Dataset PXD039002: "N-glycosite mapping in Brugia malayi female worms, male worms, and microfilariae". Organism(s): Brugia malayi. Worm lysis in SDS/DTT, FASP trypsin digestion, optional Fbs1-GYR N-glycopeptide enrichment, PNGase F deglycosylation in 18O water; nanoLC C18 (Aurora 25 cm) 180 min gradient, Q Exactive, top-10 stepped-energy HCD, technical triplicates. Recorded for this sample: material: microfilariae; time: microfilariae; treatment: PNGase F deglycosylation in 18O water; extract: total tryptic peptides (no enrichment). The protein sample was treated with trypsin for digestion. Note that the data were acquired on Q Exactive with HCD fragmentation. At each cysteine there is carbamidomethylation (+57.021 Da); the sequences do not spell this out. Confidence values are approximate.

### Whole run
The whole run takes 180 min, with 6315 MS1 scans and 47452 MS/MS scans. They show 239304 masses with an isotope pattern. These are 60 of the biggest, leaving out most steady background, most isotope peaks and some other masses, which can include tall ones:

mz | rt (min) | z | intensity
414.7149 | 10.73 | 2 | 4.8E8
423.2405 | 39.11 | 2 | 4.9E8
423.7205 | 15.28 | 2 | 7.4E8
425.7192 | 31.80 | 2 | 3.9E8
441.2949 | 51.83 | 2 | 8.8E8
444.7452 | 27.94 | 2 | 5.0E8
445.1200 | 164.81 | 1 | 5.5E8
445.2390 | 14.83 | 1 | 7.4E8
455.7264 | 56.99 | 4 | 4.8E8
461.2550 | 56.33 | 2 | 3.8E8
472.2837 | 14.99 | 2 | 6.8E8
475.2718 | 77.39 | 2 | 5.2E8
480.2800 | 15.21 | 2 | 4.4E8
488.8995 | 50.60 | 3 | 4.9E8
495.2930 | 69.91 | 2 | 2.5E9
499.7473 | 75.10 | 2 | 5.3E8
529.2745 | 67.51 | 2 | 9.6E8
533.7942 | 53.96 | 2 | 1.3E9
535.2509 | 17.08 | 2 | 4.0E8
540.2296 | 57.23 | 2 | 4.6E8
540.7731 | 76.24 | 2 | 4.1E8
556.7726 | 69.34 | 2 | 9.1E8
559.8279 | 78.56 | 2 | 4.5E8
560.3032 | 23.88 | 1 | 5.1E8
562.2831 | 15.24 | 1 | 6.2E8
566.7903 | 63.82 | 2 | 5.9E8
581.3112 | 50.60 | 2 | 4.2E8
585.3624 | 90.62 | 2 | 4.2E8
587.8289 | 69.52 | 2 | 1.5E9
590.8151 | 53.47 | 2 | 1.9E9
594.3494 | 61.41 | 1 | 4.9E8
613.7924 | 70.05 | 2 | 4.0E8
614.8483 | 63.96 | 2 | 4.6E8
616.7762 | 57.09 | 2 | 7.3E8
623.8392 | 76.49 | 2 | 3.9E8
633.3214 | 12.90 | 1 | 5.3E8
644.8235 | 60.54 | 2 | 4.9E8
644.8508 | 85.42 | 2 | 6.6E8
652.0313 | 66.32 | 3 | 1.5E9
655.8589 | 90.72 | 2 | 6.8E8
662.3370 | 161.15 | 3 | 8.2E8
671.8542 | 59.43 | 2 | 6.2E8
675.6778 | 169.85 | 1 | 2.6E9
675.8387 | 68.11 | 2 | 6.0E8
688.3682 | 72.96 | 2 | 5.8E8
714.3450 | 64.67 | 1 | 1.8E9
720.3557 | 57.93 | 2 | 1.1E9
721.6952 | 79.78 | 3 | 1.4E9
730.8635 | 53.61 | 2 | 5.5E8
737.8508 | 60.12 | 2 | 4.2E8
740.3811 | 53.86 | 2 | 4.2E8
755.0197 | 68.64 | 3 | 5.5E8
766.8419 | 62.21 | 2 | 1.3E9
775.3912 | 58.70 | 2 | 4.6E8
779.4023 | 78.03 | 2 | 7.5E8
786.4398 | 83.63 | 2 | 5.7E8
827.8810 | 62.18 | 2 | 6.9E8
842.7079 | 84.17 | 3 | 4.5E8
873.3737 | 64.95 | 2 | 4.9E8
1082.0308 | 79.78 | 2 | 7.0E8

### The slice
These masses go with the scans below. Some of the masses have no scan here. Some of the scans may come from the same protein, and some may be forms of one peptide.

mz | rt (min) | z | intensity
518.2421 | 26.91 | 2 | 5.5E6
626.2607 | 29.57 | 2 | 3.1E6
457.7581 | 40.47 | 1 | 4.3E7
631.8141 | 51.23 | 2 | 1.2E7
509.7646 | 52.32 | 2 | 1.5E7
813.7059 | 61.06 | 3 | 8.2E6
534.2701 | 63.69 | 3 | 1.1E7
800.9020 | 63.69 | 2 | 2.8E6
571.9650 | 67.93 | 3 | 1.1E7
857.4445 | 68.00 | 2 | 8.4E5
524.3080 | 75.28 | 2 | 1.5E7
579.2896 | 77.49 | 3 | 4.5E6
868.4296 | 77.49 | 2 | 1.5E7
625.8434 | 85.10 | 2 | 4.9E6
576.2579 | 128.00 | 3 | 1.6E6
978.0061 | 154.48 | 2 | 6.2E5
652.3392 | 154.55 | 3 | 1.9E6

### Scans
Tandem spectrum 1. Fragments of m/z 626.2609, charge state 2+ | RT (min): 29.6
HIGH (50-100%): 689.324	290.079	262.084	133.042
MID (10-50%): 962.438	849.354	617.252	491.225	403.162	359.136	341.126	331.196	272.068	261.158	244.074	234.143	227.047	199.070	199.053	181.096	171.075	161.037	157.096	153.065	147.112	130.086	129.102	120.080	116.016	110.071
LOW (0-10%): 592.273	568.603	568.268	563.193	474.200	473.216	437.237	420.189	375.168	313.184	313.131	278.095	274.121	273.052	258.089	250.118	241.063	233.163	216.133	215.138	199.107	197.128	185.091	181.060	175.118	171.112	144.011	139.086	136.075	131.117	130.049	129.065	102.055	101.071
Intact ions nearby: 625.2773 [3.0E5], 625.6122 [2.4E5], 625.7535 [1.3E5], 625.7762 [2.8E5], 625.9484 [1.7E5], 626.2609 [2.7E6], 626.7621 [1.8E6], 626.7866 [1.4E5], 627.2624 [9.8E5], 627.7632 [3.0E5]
Top hit: CEICPTCPSK
Confidence in the match: 99%
Alternative assignments: n/a
Fragment matches: 102.06 = Imm-E, 129.10 = y1-H2O, 130.09 = y1-NH3, 133.04 = a1, 147.11 = y1, 157.10 = internal PS-CO, 171.11 = internal PT-CO, 181.10 = internal PT-H2O, 185.09 = internal PS, 199.11 = internal PT, 216.13 = y2-H2O, 234.14 = y2, 258.09 = internal CP, 262.08 = a2, 272.07 = b2-H2O, 274.12 = internal IC, 290.08 = b2, 313.18 = y3-H2O, 331.20 = y3, 341.13 = internal CPT-H2O, 359.14 = internal CPT, 375.17 = a3, 403.16 = b3, 473.22 = y4-H2O, 474.20 = y4-NH3, 491.23 = y4, 563.19 = b4, 592.27 = y5, 617.25 = p-H2O++, 689.32 = y6, 849.35 = y7, 962.44 = y8

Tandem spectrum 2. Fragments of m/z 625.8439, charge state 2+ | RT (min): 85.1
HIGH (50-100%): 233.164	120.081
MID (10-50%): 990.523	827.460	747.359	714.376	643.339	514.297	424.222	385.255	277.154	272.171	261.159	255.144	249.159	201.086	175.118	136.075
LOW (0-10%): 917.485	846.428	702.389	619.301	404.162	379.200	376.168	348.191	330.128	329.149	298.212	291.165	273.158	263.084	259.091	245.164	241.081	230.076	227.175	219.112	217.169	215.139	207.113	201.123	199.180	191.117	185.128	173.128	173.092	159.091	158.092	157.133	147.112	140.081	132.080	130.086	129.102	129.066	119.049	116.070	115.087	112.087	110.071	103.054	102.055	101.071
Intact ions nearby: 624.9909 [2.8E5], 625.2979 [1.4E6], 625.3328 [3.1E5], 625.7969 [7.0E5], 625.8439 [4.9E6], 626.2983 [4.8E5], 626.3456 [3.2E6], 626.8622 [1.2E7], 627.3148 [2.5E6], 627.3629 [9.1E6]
Top hit: FIYLAEELPR
Confidence in the match: 99%
Alternative assignments: n/a
Fragment matches: 102.06 = Imm-E, 112.09 = Imm-R-NH3, 120.08 = Imm-F, 136.08 = Imm-Y, 157.13 = internal LA-CO, 158.09 = y1-NH3, 173.09 = internal AE-CO, 175.12 = y1, 185.13 = internal LA, 201.09 = internal AE, 233.16 = a2, 241.08 = internal EE-H2O, 249.16 = internal IY-CO, 255.14 = y2-NH3, 259.09 = internal EE, 261.16 = b2, 272.17 = y2, 277.15 = internal IY, 330.13 = internal AEE, 348.19 = internal YLA, 385.26 = y3, 424.22 = b3, 514.30 = y4, 643.34 = y5, 714.38 = y6, 827.46 = y7, 990.52 = y8

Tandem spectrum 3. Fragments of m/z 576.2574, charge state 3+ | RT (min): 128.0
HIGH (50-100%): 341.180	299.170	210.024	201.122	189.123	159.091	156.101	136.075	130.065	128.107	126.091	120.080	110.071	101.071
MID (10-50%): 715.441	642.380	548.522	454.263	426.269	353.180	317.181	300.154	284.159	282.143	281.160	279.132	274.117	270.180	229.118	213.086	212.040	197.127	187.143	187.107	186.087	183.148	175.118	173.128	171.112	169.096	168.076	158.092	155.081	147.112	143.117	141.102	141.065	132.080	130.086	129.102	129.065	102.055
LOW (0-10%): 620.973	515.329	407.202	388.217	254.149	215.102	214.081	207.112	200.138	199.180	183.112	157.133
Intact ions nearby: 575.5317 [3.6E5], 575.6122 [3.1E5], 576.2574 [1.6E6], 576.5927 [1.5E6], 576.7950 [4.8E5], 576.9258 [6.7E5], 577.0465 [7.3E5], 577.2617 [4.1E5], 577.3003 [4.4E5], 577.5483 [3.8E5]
Top hit: unassigned

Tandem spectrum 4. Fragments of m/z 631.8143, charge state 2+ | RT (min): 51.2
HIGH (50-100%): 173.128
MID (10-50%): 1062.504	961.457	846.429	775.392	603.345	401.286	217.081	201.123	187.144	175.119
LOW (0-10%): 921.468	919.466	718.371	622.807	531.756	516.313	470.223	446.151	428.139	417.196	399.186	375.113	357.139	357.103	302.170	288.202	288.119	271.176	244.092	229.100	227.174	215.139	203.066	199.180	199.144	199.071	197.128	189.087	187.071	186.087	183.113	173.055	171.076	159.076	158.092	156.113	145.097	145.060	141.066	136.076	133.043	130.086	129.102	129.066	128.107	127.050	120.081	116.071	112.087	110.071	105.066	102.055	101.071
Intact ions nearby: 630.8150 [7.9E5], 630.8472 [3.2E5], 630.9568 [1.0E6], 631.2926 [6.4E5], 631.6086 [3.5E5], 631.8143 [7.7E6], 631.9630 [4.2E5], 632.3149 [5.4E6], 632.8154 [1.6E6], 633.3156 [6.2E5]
Top hit: SITDAGDSDIIR
Confidence in the match: 99%
Alternative assignments: n/a
Fragment matches: 101.07 = internal AG-CO, 112.09 = Imm-R-NH3, 129.07 = internal AG, 145.06 = internal GD-CO, 158.09 = y1-NH3, 159.08 = internal DA-CO, 173.06 = internal GD, 173.13 = a2, 175.12 = y1, 183.11 = b2-H2O, 187.07 = internal DA, 187.14 = internal IT-CO, 189.09 = internal TD-CO, 197.13 = internal IT-H2O, 199.07 = internal TD-H2O, 199.18 = internal II-CO, 201.12 = b2, 203.07 = internal DS, 215.14 = internal IT, 217.08 = internal TD, 227.17 = internal II, 244.09 = internal DAG, 271.18 = y2-NH3, 288.12 = internal TDA, 288.20 = y2, 302.17 = b3, 375.11 = internal GDSD, 399.19 = b4-H2O, 401.29 = y3, 417.20 = b4, 470.22 = b5-H2O, 516.31 = y4, 531.76 = y10++, 603.35 = y5, 622.81 = p-H2O++, 718.37 = y6, 775.39 = y7, 846.43 = y8, 961.46 = y9, 1062.50 = y10

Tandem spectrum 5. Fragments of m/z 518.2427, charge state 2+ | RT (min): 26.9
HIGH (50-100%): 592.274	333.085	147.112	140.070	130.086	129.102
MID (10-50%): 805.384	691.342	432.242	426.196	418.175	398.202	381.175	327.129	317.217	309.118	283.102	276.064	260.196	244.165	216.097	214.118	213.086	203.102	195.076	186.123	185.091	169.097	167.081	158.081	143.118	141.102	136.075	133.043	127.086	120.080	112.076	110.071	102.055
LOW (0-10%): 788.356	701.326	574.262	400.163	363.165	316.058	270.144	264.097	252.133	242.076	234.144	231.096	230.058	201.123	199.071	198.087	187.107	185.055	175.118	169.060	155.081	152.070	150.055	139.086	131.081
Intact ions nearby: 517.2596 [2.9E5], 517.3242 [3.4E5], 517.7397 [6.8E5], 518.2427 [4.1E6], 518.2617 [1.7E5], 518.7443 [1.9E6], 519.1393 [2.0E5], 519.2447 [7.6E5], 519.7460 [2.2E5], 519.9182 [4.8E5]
Top hit: ETNVCDGIK
Confidence in the match: 99%
Alternative assignments: n/a
Fragment matches: 102.06 = a1, 129.10 = y1-H2O, 130.09 = y1-NH3, 133.04 = Imm-C(cam), 147.11 = y1, 203.10 = a2, 213.09 = b2-H2O, 231.10 = b2, 260.20 = y2, 317.22 = y3, 327.13 = b3-H2O, 333.09 = internal CDG, 426.20 = b4-H2O, 432.24 = y4, 574.26 = y5-H2O, 592.27 = y5, 691.34 = y6, 788.36 = y7-NH3, 805.38 = y7

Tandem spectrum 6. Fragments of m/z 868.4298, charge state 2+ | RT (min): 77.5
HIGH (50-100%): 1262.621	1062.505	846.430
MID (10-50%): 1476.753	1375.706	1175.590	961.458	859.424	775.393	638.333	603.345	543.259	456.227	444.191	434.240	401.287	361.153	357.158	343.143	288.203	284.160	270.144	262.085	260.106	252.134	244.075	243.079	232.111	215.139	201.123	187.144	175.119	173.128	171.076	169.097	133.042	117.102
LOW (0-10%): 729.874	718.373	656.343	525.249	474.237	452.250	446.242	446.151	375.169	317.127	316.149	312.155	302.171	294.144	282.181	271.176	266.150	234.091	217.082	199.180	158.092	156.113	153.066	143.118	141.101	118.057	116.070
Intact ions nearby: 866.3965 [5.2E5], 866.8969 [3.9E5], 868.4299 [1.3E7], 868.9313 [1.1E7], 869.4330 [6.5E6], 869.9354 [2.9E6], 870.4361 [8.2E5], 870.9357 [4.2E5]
Relative to scan 4, this peptide measures about 473.23 Da heavier. The peaks in common include that scan's y1, y2, y3, y5, y6, y8 and y10. Moved by the same mass: that scan's b3 to 775.39 (b7 here).
Top hit: VCTLSITDAGDSDIIR
Confidence in the match: 99%
Alternative assignments: n/a
Fragment matches: 133.04 = Imm-C(cam), 158.09 = y1-NH3, 173.13 = internal LS-CO, 175.12 = y1, 187.14 = internal TL-CO, 201.12 = internal LS, 215.14 = internal TL, 217.08 = internal TD, 232.11 = a2, 234.09 = internal CT-CO, 244.08 = internal CT-H2O, 260.11 = b2, 262.09 = internal CT, 271.18 = y2-NH3, 284.16 = internal TLS-H2O, 288.20 = y2, 302.17 = internal TLS, 316.15 = internal SDI, 343.14 = b3-H2O, 357.16 = internal CTL-H2O, 361.15 = b3, 375.17 = internal CTL, 401.29 = y3, 446.24 = a4, 456.23 = b4-H2O, 474.24 = b4, 543.26 = b5-H2O, 603.35 = y5, 656.34 = b6-H2O, 718.37 = y6, 729.87 = y14-H2O++, 775.39 = b7, 846.43 = y8, 859.42 = p-H2O++, 961.46 = b9, 1062.51 = y10, 1175.59 = y11, 1262.62 = y12, 1375.71 = y13, 1476.75 = y14

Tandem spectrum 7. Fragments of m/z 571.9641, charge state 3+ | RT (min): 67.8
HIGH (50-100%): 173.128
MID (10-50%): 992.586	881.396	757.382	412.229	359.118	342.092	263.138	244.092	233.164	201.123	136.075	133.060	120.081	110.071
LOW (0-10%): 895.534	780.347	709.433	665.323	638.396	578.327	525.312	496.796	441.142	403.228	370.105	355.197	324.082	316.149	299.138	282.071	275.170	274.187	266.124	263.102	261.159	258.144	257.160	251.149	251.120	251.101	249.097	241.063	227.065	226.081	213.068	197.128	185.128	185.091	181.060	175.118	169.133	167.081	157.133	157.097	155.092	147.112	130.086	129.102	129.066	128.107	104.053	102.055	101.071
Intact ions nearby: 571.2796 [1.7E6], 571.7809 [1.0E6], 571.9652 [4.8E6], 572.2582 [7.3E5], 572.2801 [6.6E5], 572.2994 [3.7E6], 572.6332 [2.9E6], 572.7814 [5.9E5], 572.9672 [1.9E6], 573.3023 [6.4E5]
Top hit: SLDQDYPSVALLHQK
Confidence in the match: 99%
Alternative assignments: n/a
Fragment matches: 101.07 = Imm-Q, 110.07 = Imm-H, 129.10 = y1-H2O, 130.09 = y1-NH3, 136.08 = Imm-Y, 147.11 = y1, 157.10 = internal PS-CO, 157.13 = internal AL-CO, 167.08 = internal PS-H2O, 173.13 = a2, 185.09 = internal PS, 185.13 = internal AL, 201.12 = b2, 244.09 = internal DQ, 251.15 = internal LH, 257.16 = y2-H2O, 258.14 = y2-NH3, 266.12 = internal HQ, 275.17 = y2, 316.15 = b3, 355.20 = internal PSVA, 359.12 = internal DQD, 412.23 = y3, 496.80 = y9++, 525.31 = y4, 578.33 = y10++, 638.40 = y5, 709.43 = y6, 757.38 = y13++, 895.53 = y8, 992.59 = y9

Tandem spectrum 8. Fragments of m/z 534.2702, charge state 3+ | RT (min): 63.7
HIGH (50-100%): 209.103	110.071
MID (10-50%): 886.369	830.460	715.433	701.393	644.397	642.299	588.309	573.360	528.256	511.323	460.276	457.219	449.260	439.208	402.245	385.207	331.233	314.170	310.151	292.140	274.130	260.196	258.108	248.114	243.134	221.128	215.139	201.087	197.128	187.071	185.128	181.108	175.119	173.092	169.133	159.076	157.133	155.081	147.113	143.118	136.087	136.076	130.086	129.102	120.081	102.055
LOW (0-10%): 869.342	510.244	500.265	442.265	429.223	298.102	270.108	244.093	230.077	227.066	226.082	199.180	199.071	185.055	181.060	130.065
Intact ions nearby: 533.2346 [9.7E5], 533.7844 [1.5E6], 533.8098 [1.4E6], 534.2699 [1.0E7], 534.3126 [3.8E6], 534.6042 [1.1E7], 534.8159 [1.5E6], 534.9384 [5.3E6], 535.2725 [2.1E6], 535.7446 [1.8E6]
Top hit: HATFANEDAALEALK
Confidence in the match: 99%
Alternative assignments: n/a
Fragment matches: 102.06 = Imm-E, 110.07 = Imm-H, 120.08 = Imm-F, 129.10 = y1-H2O, 130.09 = y1-NH3, 147.11 = y1, 155.08 = internal AT-H2O, 157.13 = internal AL-CO, 159.08 = internal DA-CO, 173.09 = internal AT, 181.11 = a2, 185.13 = internal AL, 187.07 = internal DA, 201.09 = internal EA, 209.10 = b2, 215.14 = internal LE-CO, 226.08 = internal NE-H2O, 243.13 = internal LE, 244.09 = internal NE, 258.11 = internal DAA, 260.20 = y2, 292.14 = b3-H2O, 310.15 = b3, 314.17 = internal ALE, 331.23 = y3, 385.21 = internal AALE, 429.22 = a4, 439.21 = b4-H2O, 442.27 = y4-H2O, 457.22 = b4, 460.28 = y4, 510.24 = b5-H2O, 528.26 = b5, 573.36 = y5, 642.30 = b6, 644.40 = y6, 715.43 = y7, 830.46 = y8, 869.34 = b8-NH3, 886.37 = b8

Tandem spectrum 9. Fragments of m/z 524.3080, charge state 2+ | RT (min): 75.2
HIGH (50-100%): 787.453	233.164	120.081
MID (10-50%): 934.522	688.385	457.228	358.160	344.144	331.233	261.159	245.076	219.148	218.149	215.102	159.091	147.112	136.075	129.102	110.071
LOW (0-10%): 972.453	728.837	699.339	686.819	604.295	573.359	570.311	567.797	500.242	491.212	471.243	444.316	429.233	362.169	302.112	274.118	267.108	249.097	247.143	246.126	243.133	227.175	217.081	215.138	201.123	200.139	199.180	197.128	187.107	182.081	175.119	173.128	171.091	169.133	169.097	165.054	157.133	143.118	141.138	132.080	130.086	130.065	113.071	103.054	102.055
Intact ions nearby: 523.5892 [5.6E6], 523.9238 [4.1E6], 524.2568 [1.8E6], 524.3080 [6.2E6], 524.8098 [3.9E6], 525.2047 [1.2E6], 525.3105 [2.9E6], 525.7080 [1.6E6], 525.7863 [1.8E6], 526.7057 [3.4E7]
Top hit: IFVDEIIAK
Confidence in the match: 99%
Alternative assignments: n/a
Fragment matches: 102.06 = Imm-E, 120.08 = Imm-F, 129.10 = y1-H2O, 130.09 = y1-NH3, 147.11 = y1, 187.11 = internal VD-CO, 199.18 = internal II-CO, 200.14 = y2-H2O, 201.12 = y2-NH3, 215.10 = internal VD, 215.14 = internal EI-CO, 217.08 = internal DE-CO, 218.15 = y2, 219.15 = internal FV-CO, 227.18 = internal II, 233.16 = a2, 243.13 = internal EI, 245.08 = internal DE, 247.14 = internal FV, 261.16 = b2, 331.23 = y3, 344.14 = internal VDE, 358.16 = internal DEI, 362.17 = internal FVD, 444.32 = y4, 457.23 = internal VDEI, 471.24 = internal DEII, 491.21 = internal FVDE, 573.36 = y5, 604.30 = b5, 688.39 = y6, 787.45 = y7, 934.52 = y8

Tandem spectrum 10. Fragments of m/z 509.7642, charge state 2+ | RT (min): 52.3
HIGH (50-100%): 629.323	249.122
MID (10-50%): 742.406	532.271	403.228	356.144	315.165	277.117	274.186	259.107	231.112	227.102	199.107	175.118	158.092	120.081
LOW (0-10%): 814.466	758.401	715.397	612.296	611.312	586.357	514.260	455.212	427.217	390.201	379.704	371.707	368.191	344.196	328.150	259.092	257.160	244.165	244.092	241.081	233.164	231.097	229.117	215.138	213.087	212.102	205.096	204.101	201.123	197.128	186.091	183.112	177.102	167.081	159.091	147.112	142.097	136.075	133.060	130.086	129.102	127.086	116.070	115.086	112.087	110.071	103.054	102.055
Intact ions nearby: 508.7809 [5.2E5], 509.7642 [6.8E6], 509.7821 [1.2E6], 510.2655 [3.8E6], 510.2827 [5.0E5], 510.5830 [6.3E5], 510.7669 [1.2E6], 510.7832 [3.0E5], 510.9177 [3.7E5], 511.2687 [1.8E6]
Top hit: EFIPEEVR
Confidence in the match: 99%
Alternative assignments: n/a
Fragment matches: 102.06 = a1, 112.09 = Imm-R-NH3, 120.08 = Imm-F, 158.09 = y1-NH3, 175.12 = y1, 199.11 = internal PE-CO, 201.12 = internal EV-CO, 227.10 = internal PE, 229.12 = internal EV, 231.10 = internal EE-CO, 241.08 = internal EE-H2O, 249.12 = a2, 257.16 = y2-NH3, 259.09 = internal EE, 259.11 = b2-H2O, 274.19 = y2, 277.12 = b2, 315.17 = y5++, 356.14 = internal PEE, 371.71 = y6++, 390.20 = b3, 403.23 = y3, 455.21 = internal PEEV, 514.26 = y4-H2O, 532.27 = y4, 611.31 = y5-H2O, 612.30 = y5-NH3, 629.32 = y5, 742.41 = y6

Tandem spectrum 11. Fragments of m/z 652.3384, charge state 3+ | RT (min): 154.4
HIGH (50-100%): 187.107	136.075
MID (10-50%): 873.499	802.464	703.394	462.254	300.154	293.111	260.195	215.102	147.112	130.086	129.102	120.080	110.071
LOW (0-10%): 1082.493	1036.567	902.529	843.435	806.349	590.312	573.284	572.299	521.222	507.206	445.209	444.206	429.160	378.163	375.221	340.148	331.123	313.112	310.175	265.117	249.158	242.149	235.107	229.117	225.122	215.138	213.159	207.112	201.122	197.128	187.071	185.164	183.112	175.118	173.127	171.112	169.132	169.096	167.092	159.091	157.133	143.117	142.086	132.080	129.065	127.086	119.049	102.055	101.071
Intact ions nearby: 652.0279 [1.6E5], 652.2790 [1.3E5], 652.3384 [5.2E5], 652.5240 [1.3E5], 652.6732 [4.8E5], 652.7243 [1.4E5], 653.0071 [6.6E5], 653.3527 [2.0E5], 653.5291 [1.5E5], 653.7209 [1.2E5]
Top hit: DVYEIDALYAVLQSDLK
Confidence in the match: 99%
Alternative assignments: n/a
Fragment matches: 101.07 = Imm-Q, 102.06 = Imm-E, 129.10 = y1-H2O, 130.09 = y1-NH3, 136.08 = Imm-Y, 143.12 = internal AV-CO, 147.11 = y1, 171.11 = internal AV, 185.16 = internal VL-CO, 187.07 = internal DA, 187.11 = a2, 201.12 = internal ID-CO, 207.11 = internal YA-CO, 213.16 = internal VL, 215.10 = b2, 229.12 = internal ID, 235.11 = internal YA, 242.15 = internal LQ, 260.20 = y2, 265.12 = internal YE-CO, 293.11 = internal YE, 300.15 = internal IDA, 313.11 = internal QSD-H2O, 331.12 = internal QSD, 375.22 = y3, 378.16 = b3, 444.21 = internal LQSD, 462.25 = y4, 507.21 = b4, 521.22 = internal YEID, 572.30 = y5-H2O, 573.28 = y5-NH3, 590.31 = y5, 703.39 = y6, 802.46 = y7, 806.35 = b7, 873.50 = y8, 1036.57 = y9, 1082.49 = b9

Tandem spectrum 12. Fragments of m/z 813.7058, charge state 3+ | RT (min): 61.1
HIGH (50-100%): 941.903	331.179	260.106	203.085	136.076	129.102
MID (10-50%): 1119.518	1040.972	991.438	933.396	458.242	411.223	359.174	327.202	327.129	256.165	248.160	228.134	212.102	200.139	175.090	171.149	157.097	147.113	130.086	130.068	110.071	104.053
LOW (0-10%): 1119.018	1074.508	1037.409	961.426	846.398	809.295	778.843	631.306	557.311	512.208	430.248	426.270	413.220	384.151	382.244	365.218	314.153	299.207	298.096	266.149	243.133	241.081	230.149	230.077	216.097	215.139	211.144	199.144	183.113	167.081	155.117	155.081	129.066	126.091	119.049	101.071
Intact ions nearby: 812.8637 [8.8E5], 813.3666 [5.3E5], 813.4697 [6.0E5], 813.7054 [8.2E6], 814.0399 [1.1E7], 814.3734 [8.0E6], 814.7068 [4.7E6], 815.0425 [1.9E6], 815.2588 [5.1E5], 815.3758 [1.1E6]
Top hit: MAGVVVPNDGQCHLDSQGYYTK
Confidence in the match: 99%
Alternative assignments: n/a
Fragment matches: 101.07 = Imm-Q, 104.05 = Imm-M, 110.07 = Imm-H, 129.07 = internal AG, 129.10 = y1-H2O, 130.09 = y1-NH3, 136.08 = Imm-Y, 147.11 = y1, 157.10 = internal GV, 171.15 = internal VV-CO, 175.09 = a2, 199.14 = internal VV, 203.09 = b2, 212.10 = internal PN, 216.10 = internal SQ, 228.13 = internal AGV, 230.08 = internal ND, 230.15 = y2-H2O, 248.16 = y2, 256.17 = internal GVV, 260.11 = b3, 298.10 = internal CH, 327.13 = internal PND, 327.20 = internal AGVV, 331.18 = a4, 359.17 = b4, 384.15 = internal PNDG, 411.22 = y3, 430.25 = a5, 458.24 = b5, 512.21 = internal PNDGQ, 557.31 = b6, 631.31 = y5, 778.84 = y13++, 846.40 = y7, 933.40 = y16-NH3++, 941.90 = y16++, 961.43 = y8, 991.44 = y17++, 1040.97 = y18++, 1074.51 = y9, 1119.02 = y20++, 1119.52 = y20++ M+1

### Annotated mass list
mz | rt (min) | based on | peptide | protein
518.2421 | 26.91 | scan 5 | ETNVCDGIK | bma-pat-3
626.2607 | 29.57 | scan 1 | CEICPTCPSK | bma-pat-3
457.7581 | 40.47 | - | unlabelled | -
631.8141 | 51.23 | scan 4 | SITDAGDSDIIR | bma-rpl-30
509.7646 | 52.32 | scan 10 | EFIPEEVR | far-1
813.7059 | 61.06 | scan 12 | MAGVVVPNDGQCHLDSQGYYTK | bma-pat-3
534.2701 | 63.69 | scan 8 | HATFANEDAALEALK | far-1
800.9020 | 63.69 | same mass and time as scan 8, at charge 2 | HATFANEDAALEALK | far-1
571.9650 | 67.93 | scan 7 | SLDQDYPSVALLHQK | bma-pat-3
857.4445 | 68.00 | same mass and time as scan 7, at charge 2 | SLDQDYPSVALLHQK | bma-pat-3
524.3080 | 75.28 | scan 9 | IFVDEIIAK | far-1
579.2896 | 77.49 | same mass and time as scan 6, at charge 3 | VCTLSITDAGDSDIIR | bma-rpl-30
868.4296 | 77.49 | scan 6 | VCTLSITDAGDSDIIR | bma-rpl-30
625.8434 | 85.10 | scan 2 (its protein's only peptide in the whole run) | FIYLAEELPR | bma-abhd-12.2 (rests on one peptide)
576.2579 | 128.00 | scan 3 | unlabelled | -
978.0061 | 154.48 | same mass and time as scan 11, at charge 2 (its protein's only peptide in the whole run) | DVYEIDALYAVLQSDLK | bma-rpn-12.1 (rests on one peptide)
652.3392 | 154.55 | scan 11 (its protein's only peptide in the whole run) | DVYEIDALYAVLQSDLK | bma-rpn-12.1 (rests on one peptide)

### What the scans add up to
- Scans 1, 5, 7 and 12: 4 peptides of Integrin beta (bma-pat-3, A0A0K0JT35). These scans cover residues 305-341, 428-436 and 651-660 of its 820 residues.
- Scans 4 and 6: 2 peptides of Large ribosomal subunit protein eL30 (bma-rpl-30, A0A4E9EXJ4). These scans cover residues 142-157 of its 164 residues.
- Scans 8, 9 and 10: 3 peptides of Fatty-acid and retinol-binding protein 1 (far-1, Q93142). These scans cover residues 32-39, 60-74 and 104-112 of its 178 residues.